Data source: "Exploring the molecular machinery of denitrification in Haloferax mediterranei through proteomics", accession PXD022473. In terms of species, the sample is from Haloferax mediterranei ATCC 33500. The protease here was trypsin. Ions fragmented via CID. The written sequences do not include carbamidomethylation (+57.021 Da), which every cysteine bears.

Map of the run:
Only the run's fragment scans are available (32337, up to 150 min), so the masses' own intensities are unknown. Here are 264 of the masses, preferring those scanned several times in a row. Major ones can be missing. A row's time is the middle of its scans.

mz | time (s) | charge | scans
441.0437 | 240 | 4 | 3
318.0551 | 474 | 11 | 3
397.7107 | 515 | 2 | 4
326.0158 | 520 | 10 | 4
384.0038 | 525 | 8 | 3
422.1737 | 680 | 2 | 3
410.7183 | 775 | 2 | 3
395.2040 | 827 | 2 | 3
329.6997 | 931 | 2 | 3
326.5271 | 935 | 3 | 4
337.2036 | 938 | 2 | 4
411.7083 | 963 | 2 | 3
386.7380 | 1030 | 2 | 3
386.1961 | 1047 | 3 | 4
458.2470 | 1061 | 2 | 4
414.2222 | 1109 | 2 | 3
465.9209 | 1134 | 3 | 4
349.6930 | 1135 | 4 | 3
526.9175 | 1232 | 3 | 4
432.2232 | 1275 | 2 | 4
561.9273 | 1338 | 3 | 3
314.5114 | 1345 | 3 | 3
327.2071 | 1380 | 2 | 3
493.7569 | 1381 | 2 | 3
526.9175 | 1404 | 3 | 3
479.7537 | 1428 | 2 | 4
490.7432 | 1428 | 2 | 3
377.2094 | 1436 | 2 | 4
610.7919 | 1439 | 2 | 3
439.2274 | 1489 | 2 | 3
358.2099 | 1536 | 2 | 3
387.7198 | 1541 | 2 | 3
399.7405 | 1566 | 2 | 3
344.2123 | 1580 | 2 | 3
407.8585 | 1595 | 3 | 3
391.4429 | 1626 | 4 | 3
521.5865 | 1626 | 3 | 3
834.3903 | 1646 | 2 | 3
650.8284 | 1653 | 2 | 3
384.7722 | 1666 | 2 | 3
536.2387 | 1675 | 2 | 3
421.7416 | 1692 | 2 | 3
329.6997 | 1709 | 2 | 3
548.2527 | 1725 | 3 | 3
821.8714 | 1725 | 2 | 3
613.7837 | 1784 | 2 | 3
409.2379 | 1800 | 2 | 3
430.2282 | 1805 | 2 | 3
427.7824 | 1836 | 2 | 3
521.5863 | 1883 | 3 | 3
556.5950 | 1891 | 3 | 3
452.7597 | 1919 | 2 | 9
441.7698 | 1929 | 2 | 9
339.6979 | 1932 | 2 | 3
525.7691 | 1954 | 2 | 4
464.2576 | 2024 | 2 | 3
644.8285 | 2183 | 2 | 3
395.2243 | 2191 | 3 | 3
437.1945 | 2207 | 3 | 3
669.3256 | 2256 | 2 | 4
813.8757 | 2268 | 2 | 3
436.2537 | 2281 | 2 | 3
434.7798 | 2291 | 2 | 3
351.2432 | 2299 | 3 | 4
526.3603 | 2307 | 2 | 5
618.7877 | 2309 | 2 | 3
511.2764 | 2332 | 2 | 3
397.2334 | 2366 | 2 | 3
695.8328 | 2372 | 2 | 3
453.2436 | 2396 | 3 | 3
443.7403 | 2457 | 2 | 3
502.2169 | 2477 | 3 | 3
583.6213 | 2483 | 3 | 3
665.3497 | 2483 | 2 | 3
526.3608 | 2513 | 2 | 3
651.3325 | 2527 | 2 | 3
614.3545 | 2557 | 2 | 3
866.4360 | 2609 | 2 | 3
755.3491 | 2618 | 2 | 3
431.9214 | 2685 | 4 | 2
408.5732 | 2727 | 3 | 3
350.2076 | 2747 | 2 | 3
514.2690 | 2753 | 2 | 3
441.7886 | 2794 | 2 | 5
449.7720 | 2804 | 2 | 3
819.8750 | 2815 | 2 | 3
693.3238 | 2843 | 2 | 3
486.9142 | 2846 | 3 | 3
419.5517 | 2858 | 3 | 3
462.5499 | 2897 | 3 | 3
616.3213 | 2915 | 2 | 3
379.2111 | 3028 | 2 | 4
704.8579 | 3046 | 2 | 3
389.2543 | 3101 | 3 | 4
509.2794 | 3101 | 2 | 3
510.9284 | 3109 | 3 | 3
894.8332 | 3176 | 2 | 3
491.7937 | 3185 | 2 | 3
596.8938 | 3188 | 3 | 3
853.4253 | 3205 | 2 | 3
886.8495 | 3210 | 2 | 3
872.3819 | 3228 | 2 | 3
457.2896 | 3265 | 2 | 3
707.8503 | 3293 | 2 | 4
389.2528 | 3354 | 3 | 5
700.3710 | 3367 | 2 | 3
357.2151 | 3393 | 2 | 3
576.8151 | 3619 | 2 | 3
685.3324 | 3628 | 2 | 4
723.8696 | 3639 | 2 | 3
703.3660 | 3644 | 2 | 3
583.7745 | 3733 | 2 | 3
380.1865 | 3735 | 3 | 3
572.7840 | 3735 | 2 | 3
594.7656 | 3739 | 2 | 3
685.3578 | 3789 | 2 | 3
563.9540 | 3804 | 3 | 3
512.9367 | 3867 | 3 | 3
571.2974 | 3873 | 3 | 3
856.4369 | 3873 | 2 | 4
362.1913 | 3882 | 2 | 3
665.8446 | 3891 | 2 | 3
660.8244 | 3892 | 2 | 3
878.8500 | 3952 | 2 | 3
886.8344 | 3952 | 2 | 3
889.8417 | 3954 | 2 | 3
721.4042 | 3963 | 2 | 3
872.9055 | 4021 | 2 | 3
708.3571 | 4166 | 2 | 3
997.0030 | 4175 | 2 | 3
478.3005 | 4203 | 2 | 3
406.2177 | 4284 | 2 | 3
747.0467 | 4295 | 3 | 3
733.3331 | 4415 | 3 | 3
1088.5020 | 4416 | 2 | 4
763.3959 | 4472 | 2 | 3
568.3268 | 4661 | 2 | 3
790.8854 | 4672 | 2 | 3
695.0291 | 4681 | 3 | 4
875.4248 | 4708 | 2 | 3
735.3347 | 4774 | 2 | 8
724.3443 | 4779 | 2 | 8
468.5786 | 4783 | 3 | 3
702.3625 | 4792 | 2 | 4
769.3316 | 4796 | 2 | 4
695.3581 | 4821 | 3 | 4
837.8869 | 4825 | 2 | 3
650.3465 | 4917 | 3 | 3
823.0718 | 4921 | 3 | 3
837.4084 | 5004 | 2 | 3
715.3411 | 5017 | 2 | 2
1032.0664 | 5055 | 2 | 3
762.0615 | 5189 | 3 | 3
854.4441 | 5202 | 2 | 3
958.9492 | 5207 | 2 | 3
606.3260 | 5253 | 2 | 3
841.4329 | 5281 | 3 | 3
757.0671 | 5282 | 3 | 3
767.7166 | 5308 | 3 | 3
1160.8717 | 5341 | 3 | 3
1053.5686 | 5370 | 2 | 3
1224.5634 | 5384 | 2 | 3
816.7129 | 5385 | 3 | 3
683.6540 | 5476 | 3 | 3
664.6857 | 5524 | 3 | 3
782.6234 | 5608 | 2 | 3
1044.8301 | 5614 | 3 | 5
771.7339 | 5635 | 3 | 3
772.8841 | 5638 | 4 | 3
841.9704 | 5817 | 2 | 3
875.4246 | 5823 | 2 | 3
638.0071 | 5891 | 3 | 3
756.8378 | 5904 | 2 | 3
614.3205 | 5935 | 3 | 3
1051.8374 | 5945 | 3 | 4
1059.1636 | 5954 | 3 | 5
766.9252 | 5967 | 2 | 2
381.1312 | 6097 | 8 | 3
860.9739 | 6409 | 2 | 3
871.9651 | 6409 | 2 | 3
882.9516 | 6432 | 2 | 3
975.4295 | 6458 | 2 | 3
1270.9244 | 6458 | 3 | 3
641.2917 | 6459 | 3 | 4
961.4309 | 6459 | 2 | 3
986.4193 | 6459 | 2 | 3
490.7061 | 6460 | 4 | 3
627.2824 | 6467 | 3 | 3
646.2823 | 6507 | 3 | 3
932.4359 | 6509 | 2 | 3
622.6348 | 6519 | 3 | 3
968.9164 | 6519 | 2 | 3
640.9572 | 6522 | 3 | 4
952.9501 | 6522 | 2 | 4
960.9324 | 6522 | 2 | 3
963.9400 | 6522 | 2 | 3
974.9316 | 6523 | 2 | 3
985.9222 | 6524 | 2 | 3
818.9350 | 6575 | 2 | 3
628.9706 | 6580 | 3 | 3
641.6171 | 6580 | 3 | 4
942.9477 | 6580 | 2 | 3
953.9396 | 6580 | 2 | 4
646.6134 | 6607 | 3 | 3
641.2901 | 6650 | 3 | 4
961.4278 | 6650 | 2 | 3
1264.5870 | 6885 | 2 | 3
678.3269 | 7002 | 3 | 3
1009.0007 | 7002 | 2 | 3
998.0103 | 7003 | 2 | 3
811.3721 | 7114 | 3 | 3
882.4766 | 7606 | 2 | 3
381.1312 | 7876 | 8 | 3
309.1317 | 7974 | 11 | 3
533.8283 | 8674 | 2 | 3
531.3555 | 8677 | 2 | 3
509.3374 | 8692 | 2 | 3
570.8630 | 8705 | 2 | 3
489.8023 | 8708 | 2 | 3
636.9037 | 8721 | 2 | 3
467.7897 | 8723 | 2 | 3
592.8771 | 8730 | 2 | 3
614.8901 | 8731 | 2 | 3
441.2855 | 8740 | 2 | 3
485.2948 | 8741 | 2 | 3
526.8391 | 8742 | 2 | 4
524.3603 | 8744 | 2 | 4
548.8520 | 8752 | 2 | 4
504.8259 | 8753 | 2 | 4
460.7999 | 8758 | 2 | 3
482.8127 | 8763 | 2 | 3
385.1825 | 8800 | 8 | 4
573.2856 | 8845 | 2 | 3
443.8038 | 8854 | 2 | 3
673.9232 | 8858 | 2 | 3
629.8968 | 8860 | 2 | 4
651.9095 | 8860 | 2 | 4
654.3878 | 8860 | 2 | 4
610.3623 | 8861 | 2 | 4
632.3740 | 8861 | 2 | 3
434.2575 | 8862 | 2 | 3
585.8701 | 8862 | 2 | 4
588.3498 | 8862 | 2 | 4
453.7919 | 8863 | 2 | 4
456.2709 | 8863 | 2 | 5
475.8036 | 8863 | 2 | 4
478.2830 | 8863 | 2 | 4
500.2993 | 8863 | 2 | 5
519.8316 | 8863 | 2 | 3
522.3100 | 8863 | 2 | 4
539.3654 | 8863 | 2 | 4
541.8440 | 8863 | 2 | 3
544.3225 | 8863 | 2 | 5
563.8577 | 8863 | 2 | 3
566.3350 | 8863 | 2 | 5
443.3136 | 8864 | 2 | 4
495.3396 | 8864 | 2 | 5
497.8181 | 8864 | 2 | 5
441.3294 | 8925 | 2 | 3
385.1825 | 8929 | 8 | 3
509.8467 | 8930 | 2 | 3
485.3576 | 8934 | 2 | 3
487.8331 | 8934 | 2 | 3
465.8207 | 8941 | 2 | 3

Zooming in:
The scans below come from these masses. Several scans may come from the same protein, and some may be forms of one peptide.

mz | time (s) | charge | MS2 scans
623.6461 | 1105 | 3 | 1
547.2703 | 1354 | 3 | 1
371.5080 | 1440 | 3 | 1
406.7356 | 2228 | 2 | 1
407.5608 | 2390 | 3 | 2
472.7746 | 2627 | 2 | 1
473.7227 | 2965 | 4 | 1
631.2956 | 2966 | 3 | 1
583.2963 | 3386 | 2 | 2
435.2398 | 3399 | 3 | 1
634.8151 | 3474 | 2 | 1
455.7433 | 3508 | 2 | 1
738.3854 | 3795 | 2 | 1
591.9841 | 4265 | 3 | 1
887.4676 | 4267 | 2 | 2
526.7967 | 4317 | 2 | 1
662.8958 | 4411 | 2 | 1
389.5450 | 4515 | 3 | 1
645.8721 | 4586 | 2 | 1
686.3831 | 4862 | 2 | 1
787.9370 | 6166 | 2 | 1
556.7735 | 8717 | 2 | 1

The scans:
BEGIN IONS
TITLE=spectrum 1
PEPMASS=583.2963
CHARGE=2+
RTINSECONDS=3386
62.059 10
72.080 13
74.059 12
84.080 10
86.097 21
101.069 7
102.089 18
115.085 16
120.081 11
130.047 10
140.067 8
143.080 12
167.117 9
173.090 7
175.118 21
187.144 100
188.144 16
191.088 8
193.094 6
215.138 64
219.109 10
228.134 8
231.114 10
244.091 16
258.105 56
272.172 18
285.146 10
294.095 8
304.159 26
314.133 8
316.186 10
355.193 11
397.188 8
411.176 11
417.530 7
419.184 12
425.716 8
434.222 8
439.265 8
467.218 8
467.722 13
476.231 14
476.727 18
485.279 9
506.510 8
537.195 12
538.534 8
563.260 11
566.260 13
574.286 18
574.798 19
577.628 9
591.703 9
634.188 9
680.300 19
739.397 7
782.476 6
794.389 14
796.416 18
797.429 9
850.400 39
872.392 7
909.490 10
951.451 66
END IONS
Suggested sequence: TLTGLNFDER
Conf.: 99%
Protein: Pyridoxal 5'-phosphate synthase subunit PdxS (snz1, I3R722)
Fragment assignments: T immonium (74.059), L/I immonium (86.097), F immonium (120.081), y1 (175.118), a2 (187.144), b2 (215.138), int LN (228.134), y2 (304.159), b3 (316.186), b4-18 (355.193), y6^2 (397.188), y3 (419.184), y8-18^2 (467.218), y8-17^2 (467.722), y8^2 (476.231), y4 (566.260), precursor-18^2 (574.286), y5 (680.300), y7 (850.400), y8 (951.451)

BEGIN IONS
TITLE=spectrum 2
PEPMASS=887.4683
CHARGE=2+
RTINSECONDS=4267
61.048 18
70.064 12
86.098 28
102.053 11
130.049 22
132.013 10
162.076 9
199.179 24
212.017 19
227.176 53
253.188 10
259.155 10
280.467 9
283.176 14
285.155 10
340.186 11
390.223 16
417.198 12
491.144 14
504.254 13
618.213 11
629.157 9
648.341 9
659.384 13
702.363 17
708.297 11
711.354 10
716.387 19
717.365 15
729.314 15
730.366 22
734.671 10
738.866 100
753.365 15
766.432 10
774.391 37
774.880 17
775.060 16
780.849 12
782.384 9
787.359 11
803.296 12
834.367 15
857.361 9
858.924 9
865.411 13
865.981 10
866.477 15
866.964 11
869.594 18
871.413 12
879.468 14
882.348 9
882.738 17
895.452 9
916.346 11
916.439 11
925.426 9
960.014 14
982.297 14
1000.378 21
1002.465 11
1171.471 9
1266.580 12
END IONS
Suggested sequence: IIAPLEEEYGVDK(+43.01)VR
Conf.: 30%
Protein: Glyceraldehyde-3-phosphate dehydrogenase (gap, M0J0B7), if the peptide is right
Fragment assignments: P immonium (70.064), L/I immonium (86.098), a2 (199.179), b2 (227.176), int PLE (340.186), y5 (659.384), y12-17^2 (730.366), y12^2 (738.866), b7 (766.432), y13^2 (774.391), y7 (879.468), y10 (1266.580)

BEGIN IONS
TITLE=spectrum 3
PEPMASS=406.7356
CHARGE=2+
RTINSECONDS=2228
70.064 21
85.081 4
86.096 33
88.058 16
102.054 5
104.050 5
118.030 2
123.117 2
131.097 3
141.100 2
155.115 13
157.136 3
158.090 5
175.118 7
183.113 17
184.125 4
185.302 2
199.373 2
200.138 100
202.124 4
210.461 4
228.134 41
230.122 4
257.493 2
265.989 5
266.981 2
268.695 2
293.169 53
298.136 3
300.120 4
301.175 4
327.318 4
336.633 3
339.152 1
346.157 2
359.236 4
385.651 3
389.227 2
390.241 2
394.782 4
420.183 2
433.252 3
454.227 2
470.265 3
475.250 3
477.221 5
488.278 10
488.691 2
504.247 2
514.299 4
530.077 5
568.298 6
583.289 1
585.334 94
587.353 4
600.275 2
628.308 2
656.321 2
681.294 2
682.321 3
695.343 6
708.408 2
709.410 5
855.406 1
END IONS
Suggested sequence: NLPEALR
Conf.: 95%
Protein: Pyridoxal 5'-phosphate synthase subunit PdxS (snz1, I3R722)
Fragment assignments: P immonium (70.064), L/I immonium (86.096), E immonium (102.054), y1-17 (158.090), y1 (175.118), a2 (200.138), b2 (228.134), y5^2 (293.169), int PEA (298.136), y3 (359.236), b4 (454.227), y4-18 (470.265), y4 (488.278), y5-17 (568.298), y5 (585.334)

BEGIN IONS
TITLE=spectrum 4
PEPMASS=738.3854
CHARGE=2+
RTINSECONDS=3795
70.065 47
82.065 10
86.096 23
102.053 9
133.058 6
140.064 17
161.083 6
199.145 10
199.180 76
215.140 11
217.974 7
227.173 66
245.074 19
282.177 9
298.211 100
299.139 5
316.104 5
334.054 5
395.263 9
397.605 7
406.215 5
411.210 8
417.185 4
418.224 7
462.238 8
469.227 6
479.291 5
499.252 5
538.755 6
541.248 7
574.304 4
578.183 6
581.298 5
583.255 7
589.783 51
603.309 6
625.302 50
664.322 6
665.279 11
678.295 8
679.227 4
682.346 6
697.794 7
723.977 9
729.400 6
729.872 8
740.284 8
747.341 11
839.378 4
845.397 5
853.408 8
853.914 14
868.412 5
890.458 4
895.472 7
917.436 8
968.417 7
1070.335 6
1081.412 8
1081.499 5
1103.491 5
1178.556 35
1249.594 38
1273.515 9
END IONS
Suggested sequence: IIAPLEEEYGVDK
Conf.: 99%
Protein: Glyceraldehyde-3-phosphate dehydrogenase (gap, M0J0B7)
Fragment assignments: P immonium (70.065), L/I immonium (86.096), a2 (199.180), b2 (227.173), b3 (298.211), b4 (395.263), y4 (418.224), int PLEE (469.227), y9^2 (541.248), y5 (581.298), y10^2 (589.783), y11^2 (625.302), precursor-17^2 (729.872), y7 (839.378), b8 (895.472), y8 (968.417), y9 (1081.499), y10 (1178.556), y11 (1249.594)

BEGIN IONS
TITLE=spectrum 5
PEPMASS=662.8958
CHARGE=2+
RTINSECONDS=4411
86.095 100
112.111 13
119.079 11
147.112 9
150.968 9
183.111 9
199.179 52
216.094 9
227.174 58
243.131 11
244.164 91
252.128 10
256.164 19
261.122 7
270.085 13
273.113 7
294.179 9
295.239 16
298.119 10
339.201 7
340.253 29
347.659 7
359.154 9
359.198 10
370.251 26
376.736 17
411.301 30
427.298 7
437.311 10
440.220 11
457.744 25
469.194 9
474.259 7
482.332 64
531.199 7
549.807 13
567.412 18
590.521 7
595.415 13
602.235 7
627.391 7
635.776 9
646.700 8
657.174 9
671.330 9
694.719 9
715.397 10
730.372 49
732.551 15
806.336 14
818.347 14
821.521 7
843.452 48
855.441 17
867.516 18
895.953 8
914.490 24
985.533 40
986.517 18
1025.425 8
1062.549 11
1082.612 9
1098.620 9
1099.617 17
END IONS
Suggested sequence: LLIAALGSQVDPK
Conf.: 99%
Protein: Uridylate kinase (pyrH, I3R5Y3)
Fragment assignments: L/I immonium (86.095), y1 (147.112), a2 (199.179), b2 (227.174), y2 (244.164), int IAA (256.164), b3 (340.253), y3 (359.198), b4 (411.301), y9^2 (457.744), b5 (482.332), y11^2 (549.807), b6 (595.415), y7 (730.372), y8 (843.452), b9 (867.516), y9 (914.490), y10 (985.533), y11 (1098.620)

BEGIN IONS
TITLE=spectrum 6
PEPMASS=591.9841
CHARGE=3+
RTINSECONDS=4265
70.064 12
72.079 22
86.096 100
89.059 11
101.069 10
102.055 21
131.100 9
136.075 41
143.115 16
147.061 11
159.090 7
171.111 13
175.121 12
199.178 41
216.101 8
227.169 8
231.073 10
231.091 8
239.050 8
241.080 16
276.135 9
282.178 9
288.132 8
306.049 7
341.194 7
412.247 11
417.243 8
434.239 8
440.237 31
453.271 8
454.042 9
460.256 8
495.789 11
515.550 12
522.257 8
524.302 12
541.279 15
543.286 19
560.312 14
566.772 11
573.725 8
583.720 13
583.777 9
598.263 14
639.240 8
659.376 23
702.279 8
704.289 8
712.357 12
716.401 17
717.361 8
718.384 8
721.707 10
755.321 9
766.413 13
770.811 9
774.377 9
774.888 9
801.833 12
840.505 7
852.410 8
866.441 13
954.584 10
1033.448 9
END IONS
Suggested sequence: IIAPLEEEYGVDK(+43.01)VR
Conf.: 40%
Protein: Glyceraldehyde-3-phosphate dehydrogenase (gap, M0J0B7), if the peptide is right
Fragment assignments: P immonium (70.064), V immonium (72.079), L/I immonium (86.096), E immonium (102.055), Y immonium (136.075), y1 (175.121), a2 (199.178), int IAP (282.178), y7^2 (440.237), y4-17 (543.286), y4 (560.312), y5 (659.376), y6 (716.401), y13^2 (774.377)

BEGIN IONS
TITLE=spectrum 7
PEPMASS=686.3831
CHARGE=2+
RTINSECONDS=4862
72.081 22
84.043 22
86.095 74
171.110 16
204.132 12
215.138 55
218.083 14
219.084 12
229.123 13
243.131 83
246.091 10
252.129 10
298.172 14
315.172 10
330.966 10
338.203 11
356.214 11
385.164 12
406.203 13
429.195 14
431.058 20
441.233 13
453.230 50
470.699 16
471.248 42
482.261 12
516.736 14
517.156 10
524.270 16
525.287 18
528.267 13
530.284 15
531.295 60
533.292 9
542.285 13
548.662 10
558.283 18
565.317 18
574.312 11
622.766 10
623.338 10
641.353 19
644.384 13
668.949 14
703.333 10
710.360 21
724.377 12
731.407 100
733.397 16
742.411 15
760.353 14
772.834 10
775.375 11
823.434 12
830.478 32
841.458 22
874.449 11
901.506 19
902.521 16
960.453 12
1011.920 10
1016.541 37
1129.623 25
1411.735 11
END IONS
Suggested sequence: EIIDAVSIPVMGK
Conf.: 99%
Protein: Pyridoxal 5'-phosphate synthase subunit PdxS (snz1, I3R722)
Fragment assignments: V immonium (72.081), E-18 immonium (84.043), L/I immonium (86.095), y2 (204.132), a2 (215.138), b2 (243.131), b3-18 (338.203), b3 (356.214), b4-18 (453.230), b4 (471.248), b5-18 (524.270), y5 (531.295), b5 (542.285), y11^2 (565.317), b6-18 (623.338), b6 (641.353), y6 (644.384), b7-18 (710.360), y7 (731.407), y8 (830.478), b8 (841.458), y9 (901.506), y10 (1016.541), y11 (1129.623)

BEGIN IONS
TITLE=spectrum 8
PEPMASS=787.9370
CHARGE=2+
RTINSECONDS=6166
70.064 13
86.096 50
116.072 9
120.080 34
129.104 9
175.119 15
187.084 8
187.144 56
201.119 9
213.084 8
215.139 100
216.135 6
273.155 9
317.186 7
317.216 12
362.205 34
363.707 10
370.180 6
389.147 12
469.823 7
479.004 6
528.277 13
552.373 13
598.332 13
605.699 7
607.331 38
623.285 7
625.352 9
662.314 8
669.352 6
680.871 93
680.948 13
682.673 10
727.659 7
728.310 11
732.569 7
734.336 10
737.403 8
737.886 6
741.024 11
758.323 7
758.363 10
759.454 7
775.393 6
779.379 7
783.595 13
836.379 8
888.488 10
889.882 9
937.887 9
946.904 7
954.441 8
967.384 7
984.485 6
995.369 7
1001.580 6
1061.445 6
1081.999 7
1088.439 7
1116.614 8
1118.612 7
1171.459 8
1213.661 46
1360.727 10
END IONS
Suggested sequence: TIFPDLEIDTLGLK
Conf.: 99%
Protein: Glyceraldehyde-3-phosphate dehydrogenase (gap, M0J0B7)
Fragment assignments: P immonium (70.064), L/I immonium (86.096), F immonium (120.080), a2 (187.144), int PD (213.084), b2 (215.139), y3 (317.216), b3 (362.205), y11-18^2 (598.332), y11^2 (607.331), b6-18 (669.352), y12^2 (680.871), y13^2 (737.403), y7 (759.454), y8 (888.488), y9 (1001.580), y10 (1116.614), y11 (1213.661), y12 (1360.727)

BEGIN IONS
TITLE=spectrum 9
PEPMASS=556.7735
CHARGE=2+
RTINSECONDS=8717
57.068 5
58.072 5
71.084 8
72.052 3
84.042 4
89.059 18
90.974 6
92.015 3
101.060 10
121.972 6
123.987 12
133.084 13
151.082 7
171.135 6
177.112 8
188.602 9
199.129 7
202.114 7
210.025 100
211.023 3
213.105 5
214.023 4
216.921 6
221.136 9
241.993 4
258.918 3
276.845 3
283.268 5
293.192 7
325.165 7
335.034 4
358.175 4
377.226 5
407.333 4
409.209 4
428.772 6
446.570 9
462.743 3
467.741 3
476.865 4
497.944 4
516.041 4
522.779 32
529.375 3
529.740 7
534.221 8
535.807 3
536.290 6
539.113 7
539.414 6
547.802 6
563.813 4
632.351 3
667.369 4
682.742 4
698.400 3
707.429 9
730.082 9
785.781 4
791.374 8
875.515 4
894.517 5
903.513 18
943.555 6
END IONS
Suggested sequence: unidentified

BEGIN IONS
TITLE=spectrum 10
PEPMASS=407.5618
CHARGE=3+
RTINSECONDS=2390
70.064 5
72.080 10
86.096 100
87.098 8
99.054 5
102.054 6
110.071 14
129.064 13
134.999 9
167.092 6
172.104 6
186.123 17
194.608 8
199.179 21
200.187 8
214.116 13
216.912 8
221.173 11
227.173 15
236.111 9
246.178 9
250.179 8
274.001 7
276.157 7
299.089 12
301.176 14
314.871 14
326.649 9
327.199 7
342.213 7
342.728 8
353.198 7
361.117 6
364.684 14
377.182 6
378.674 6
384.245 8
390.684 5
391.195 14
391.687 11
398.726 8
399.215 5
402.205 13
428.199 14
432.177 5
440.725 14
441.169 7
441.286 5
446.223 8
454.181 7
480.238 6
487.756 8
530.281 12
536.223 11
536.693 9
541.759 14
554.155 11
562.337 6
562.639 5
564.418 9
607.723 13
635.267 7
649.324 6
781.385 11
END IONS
Suggested sequence: LLNVPDEGHVK
Conf.: 85%
Protein: Kinase anchor protein (BM92_14985, A0A059TY87)
Fragment assignments: P immonium (70.064), V immonium (72.080), L/I immonium (86.096), L/I immonium 13C (87.098), E immonium (102.054), H immonium (110.071), a2 (199.179), b2 (227.173), y2 (246.178), int LNV (327.199), y7^2 (391.195), y8^2 (440.725), y7 (781.385)

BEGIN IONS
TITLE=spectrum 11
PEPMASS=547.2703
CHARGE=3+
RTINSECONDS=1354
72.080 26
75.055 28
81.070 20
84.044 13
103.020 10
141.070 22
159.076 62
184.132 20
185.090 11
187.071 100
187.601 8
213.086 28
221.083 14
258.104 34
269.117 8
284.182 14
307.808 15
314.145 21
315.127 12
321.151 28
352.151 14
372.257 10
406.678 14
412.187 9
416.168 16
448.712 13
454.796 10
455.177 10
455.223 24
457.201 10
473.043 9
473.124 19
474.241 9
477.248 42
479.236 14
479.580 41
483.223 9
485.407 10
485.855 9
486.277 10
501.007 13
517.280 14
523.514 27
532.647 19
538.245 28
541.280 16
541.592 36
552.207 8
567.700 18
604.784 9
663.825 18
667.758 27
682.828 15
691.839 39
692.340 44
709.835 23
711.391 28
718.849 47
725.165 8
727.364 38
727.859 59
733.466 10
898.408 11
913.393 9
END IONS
Suggested sequence: GEAGTGDVNQAVTHQR
Conf.: 90%
Protein: Pyridoxal 5'-phosphate synthase subunit PdxS (snz1, I3R722)
Fragment assignments: V immonium (72.080), E-18 immonium (84.044), a2 (159.076), b2 (187.071), b3 (258.104), int NQA (314.145), b4 (315.127), int DVNQ (457.201), y8^2 (477.248), y4 (541.280), precursor-17^3 (541.592), y13-18^2 (682.828), y13^2 (691.839), y13^2 13C (692.340), y6 (711.391), y14-17^2 (718.849), y14^2 (727.364), y14^2 13C (727.859)

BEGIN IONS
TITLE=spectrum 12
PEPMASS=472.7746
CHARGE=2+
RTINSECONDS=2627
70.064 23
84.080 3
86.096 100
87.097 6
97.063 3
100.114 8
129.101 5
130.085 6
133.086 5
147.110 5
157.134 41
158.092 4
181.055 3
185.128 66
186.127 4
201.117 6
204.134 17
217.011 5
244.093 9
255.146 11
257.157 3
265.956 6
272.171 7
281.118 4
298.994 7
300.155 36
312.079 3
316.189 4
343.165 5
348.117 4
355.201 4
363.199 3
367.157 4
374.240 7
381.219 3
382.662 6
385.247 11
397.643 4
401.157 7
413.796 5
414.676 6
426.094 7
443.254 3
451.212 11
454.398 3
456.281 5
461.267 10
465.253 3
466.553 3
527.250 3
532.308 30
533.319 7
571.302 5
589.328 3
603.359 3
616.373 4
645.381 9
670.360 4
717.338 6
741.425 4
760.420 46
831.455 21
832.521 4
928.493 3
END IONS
Suggested sequence: LADIASGIGK
Conf.: 99%
Protein: Pyridoxal 5'-phosphate synthase subunit PdxS (snz1, I3R722)
Fragment assignments: K-17 immonium (84.080), L/I immonium (86.096), y1-18 (129.101), y1-17 (130.085), a2 (157.134), b2 (185.128), y2 (204.134), b3 (300.155), y4 (374.240), y5-18 (443.254), y5 (461.267), y6 (532.308), b6 (571.302), y7 (645.381), b8 (741.425), y8 (760.420), y9 (831.455)

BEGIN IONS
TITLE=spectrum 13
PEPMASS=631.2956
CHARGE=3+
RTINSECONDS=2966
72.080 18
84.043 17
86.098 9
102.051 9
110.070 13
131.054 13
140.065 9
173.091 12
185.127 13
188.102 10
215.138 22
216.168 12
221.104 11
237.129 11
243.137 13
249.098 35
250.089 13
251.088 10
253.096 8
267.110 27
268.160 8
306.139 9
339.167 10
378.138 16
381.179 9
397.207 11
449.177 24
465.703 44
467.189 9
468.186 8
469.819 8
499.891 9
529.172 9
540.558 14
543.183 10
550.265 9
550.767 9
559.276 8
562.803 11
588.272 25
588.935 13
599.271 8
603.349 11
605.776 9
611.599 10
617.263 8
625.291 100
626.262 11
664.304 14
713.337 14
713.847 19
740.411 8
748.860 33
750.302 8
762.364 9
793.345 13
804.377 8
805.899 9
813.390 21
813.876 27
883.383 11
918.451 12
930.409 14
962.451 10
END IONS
Suggested sequence: EHEAPADLVHETAEMGR
Conf.: 90%
Protein: Pyridoxal 5'-phosphate synthase subunit PdxS (snz1, I3R722)
Fragment assignments: V immonium (72.080), E-18 immonium (84.043), L/I immonium (86.098), H immonium (110.070), int TA (173.091), b2-18 (249.098), b2 (267.110), b3-18 (378.138), int PADL (397.207), b4-18 (449.177), y8^2 (465.703), b4 (467.189), b10^2 (550.265), b10^2 13C (550.767), y16^3 (588.272), b11-18^2 (605.776), b6-18 (617.263), precursor-18^3 (625.291), y6 (664.304), y13^2 (713.337), y14^2 (748.860), b7 (750.302), y7 (793.345), y15-18^2 (804.377), y15^2 (813.390), y8 (930.409), b9 (962.451)

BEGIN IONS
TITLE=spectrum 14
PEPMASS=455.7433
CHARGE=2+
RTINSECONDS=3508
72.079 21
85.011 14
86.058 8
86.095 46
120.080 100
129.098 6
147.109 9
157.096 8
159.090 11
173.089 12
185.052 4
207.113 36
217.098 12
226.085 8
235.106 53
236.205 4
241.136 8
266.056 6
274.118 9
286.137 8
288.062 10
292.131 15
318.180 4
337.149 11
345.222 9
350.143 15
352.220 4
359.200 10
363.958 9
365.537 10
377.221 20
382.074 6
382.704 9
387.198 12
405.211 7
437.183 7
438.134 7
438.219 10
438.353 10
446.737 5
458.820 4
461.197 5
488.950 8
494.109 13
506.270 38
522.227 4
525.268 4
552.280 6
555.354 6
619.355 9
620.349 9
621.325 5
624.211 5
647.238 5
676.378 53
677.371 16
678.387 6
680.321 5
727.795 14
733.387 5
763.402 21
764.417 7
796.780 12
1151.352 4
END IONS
Suggested sequence: FSGLFSPR
Conf.: 99%
Protein: DUF5518 domain-containing protein (HFX_2526, I3R7J8)
Fragment assignments: L/I immonium (86.095), F immonium (120.080), a2 (207.113), b2-18 (217.098), b2 (235.106), b3-18 (274.118), b3 (292.131), int GLF (318.180), y3 (359.200), b4-18 (387.198), b4 (405.211), precursor-18^2 (446.737), y4 (506.270), b5 (552.280), y5 (619.355), y6 (676.378), y7 (763.402)

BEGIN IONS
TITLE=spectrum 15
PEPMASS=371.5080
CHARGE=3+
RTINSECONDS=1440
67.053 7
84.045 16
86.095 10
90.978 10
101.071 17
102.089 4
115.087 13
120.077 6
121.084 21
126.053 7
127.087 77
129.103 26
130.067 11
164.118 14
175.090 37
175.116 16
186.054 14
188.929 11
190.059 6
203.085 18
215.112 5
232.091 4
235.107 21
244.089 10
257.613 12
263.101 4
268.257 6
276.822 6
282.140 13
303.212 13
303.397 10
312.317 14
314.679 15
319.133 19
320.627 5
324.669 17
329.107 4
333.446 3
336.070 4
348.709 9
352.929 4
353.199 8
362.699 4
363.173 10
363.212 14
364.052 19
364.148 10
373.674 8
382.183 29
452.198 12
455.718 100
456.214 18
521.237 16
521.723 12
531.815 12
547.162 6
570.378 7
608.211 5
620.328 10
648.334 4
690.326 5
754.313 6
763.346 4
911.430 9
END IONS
Suggested sequence: AMFDTEDKR
Conf.: 99%
Protein: Glyceraldehyde-3-phosphate dehydrogenase (gap, M0J0B7)
Fragment assignments: E-18 immonium (84.045), a2 (175.090), y1 (175.116), b2 (203.085), y2 (303.212), y5^2 (324.669), int FDT (364.148), y6-17^2 (373.674), y6^2 (382.183), y7^2 (455.718), y8^2 (521.237), y5 (648.334), y6 (763.346)

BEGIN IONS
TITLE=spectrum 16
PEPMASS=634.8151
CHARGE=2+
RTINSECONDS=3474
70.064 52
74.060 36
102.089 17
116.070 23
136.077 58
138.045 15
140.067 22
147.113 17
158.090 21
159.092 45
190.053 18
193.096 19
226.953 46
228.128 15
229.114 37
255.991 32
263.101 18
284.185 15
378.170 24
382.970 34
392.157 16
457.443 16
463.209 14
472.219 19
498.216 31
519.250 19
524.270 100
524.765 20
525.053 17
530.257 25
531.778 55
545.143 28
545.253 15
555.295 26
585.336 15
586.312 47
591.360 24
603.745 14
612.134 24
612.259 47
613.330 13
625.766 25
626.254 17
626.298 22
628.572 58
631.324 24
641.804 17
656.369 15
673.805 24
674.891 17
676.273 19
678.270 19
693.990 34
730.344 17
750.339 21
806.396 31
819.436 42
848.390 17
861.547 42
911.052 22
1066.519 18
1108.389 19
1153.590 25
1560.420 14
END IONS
Suggested sequence: GYPMYAAIPER with an M+1 precursor
Conf.: 70%
Protein: Glyceraldehyde-3-phosphate dehydrogenase (gap, M0J0B7), if the peptide is right
Fragment assignments: P immonium (70.064), Y immonium (136.077), y1-17 (158.090), a2 (193.096), y9^2 (524.270), y5 (585.336), y6 (656.369), y7 (819.436)

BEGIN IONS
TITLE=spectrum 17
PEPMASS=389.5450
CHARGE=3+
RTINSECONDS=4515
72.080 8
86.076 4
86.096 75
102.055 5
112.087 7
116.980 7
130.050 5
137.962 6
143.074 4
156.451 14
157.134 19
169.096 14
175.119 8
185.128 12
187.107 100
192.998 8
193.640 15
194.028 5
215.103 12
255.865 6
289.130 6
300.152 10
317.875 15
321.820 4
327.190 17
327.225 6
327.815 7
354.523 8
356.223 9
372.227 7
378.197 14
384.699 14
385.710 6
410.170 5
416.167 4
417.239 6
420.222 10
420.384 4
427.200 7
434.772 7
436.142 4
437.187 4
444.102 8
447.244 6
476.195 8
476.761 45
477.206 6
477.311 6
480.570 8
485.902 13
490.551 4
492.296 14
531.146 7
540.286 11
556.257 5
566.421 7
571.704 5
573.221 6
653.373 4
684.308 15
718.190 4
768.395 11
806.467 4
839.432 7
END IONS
Suggested sequence: DVIADLLHDR
Conf.: 99%
Protein: Kinase anchor protein (BM92_14985, A0A059TY87)
Fragment assignments: V immonium (72.080), L/I immonium (86.096), R-17 immonium (112.087), int IA-28 (157.134), y1 (175.119), int IA (185.128), a2 (187.107), b2 (215.103), int IAD (300.152), y5^2 (327.190), y6^2 (384.699), y3-17 (410.170), y7^2 (420.222), y3 (427.200), y8^2 (476.761), y4 (540.286), y5 (653.373), y6 (768.395), y7 (839.432)

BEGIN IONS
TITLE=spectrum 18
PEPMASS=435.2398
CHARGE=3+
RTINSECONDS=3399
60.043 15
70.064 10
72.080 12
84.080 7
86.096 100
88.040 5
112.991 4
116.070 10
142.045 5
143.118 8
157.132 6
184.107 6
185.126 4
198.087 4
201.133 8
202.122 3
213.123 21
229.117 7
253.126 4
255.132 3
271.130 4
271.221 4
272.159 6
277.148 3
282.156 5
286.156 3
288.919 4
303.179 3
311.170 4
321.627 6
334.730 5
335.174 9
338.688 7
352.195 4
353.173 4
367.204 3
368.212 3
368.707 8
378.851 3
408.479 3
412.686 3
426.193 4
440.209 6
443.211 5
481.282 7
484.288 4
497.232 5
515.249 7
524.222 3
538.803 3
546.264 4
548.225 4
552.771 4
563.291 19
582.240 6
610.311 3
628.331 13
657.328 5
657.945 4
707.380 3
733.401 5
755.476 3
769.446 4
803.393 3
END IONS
Suggested sequence: none found

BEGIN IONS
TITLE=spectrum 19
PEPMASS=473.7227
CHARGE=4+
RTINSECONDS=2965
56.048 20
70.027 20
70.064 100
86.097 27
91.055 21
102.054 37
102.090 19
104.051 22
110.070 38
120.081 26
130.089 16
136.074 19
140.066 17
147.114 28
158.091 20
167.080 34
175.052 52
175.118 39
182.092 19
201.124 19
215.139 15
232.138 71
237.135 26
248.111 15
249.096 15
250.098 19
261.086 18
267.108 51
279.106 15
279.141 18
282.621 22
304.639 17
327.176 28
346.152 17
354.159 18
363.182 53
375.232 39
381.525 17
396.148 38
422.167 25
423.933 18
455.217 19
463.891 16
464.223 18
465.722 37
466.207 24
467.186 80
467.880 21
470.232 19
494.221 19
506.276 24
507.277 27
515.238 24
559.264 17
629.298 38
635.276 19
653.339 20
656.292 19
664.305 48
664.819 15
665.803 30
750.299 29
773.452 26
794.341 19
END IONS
The same neutral mass as scan 13, in a different charge state and at about the same time. The peaks in common include that scan's b2, b4, b7 and y6.
Suggested sequence: EHEAPADLVHETAEMGR
Conf.: 99%
Protein: Pyridoxal 5'-phosphate synthase subunit PdxS (snz1, I3R722)
Fragment assignments: P immonium (70.064), L/I immonium (86.097), a1 (102.054), M immonium (104.051), H immonium (110.070), y1-17 (158.091), y1 (175.118), y3^2 (182.092), y2 (232.138), int VH (237.135), b2-18 (249.096), b2 (267.108), b5^2 (282.621), y3-17 (346.152), y3 (363.182), y10^3 (381.525), b3 (396.148), b4 (467.186), y9^2 (515.238), y11^2 (629.298), b6 (635.276), b12-18^2 (656.292), y6 (664.305), y12^2 (664.819), b7 (750.299)

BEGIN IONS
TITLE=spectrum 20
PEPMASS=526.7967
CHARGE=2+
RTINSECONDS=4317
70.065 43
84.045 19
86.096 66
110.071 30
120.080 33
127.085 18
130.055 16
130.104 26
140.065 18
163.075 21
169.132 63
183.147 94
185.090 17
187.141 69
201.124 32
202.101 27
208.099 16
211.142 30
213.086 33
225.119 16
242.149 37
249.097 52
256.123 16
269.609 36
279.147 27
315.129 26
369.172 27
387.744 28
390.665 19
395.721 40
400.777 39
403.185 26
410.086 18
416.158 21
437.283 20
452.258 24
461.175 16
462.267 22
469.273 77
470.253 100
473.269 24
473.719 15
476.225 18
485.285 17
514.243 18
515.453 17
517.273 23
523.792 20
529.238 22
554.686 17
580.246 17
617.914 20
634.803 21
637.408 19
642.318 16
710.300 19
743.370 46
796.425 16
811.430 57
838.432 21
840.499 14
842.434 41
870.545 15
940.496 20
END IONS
Suggested sequence: no reliable match

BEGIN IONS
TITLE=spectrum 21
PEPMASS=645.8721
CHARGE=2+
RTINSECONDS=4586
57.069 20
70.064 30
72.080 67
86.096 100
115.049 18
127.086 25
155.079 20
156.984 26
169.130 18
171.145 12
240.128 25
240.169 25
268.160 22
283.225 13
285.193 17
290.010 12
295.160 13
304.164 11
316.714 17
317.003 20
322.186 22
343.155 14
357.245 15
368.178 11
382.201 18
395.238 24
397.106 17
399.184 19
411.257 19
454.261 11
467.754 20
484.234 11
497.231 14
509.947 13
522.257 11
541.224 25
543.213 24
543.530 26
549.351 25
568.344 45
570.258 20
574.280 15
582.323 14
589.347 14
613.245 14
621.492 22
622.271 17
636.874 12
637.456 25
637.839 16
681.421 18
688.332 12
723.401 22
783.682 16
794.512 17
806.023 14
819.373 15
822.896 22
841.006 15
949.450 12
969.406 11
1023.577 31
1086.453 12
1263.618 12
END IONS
Suggested sequence: GPINDILPNPIK
Conf.: 99%
Protein: Glyceraldehyde-3-phosphate dehydrogenase (gap, M0J0B7)
Fragment assignments: P immonium (70.064), L/I immonium (86.096), a2 (127.086), b2 (155.079), a3 (240.169), b3 (268.160), y3 (357.245), b4 (382.201), y4-17 (454.261), b5 (497.231), y5 (568.344), precursor-18^2 (636.874), y6 (681.421), b7 (723.401), y7 (794.512), y9 (1023.577)

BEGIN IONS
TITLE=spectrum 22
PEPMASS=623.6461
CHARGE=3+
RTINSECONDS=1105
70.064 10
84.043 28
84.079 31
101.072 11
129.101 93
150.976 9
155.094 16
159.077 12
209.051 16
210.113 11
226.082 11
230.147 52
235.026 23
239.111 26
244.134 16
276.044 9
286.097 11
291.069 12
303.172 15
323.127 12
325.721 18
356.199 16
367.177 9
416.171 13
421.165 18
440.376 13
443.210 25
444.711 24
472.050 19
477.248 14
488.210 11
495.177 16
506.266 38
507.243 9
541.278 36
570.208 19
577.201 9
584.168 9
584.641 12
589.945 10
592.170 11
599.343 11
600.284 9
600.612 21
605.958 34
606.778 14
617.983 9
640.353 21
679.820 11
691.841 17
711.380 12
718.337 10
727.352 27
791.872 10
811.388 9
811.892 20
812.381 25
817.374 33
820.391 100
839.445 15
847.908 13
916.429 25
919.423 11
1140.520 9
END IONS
Against scan 11, this peptide measures about 229.13 Da heavier. Shared peaks include that scan's y4, y6, y8^2, y13^2 and y14^2.
Suggested sequence: TKGEAGTGDVNQAVTHQR
Conf.: 99%
Protein: Pyridoxal 5'-phosphate synthase subunit PdxS (snz1, I3R722)
Fragment assignments: E-18 immonium (84.043), Q immonium (101.072), b2 (230.147), b5^2 (244.134), y2 (303.172), y6^2 (356.199), y8^2 (477.248), y4 (541.278), b13-17^2 (606.778), y5 (640.353), y13^2 (691.841), y6 (711.380), y14^2 (727.352), y15^2 (791.872), y16-18^2 (811.388), y16-17^2 (811.892), b9 (817.374), y16^2 (820.391), y7 (839.445), b17^2 (847.908), b10 (916.429), b12-18 (1140.520)

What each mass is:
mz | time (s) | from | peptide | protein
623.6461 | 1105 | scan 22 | TKGEAGTGDVNQAVTHQR | snz1
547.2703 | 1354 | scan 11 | GEAGTGDVNQAVTHQR | snz1
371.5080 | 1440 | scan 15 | AMFDTEDKR | gap
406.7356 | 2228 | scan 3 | NLPEALR | snz1
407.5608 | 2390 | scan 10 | LLNVPDEGHVK | Kinase anchor protein (A0A059TY87)
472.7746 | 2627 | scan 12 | LADIASGIGK | snz1
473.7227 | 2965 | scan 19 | EHEAPADLVHETAEMGR | snz1
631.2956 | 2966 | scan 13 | EHEAPADLVHETAEMGR | snz1
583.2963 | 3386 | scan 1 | TLTGLNFDER | snz1
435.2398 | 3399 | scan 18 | not assigned | -
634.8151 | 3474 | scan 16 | GYPMYAAIPER with an M+1 precursor (uncertain) | gap, if the peptide is right
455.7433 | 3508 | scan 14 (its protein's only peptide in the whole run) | FSGLFSPR | DUF5518 domain-containing protein (I3R7J8) (rests on one peptide)
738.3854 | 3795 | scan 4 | IIAPLEEEYGVDK | gap
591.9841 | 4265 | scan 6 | IIAPLEEEYGVDK(+43.01)VR (only a guess) | gap, if the peptide is right
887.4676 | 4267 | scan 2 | IIAPLEEEYGVDK(+43.01)VR (only a guess) | gap, if the peptide is right
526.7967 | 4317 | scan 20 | not assigned | -
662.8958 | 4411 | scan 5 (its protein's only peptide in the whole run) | LLIAALGSQVDPK | pyrH (rests on one peptide)
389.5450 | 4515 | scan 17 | DVIADLLHDR | Kinase anchor protein (A0A059TY87)
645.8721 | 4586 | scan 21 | GPINDILPNPIK | gap
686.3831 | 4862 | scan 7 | EIIDAVSIPVMGK | snz1
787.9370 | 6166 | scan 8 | TIFPDLEIDTLGLK | gap
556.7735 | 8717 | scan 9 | not assigned | -

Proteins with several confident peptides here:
- Scans 1, 3, 7, 11, 12, 13, 19 and 22: 7 peptides of Pyridoxal 5'-phosphate synthase subunit PdxS (snz1, I3R722). These scans cover residues 77-89, 139-145, 156-173, 181-190, 196-212 and 272-281 of its 302 residues.
- Scans 4, 8, 15 and 21: 4 peptides of Glyceraldehyde-3-phosphate dehydrogenase (gap, M0J0B7). These scans cover residues 157-169, 187-198, 209-222 and 324-332 of its 364 residues. Scans 2, 6 and 16 may belong here too.
- Scans 10 and 17: 2 peptides of Kinase anchor protein (BM92_14985, A0A059TY87). These scans cover residues 324-334 and 513-522 of its 759 residues.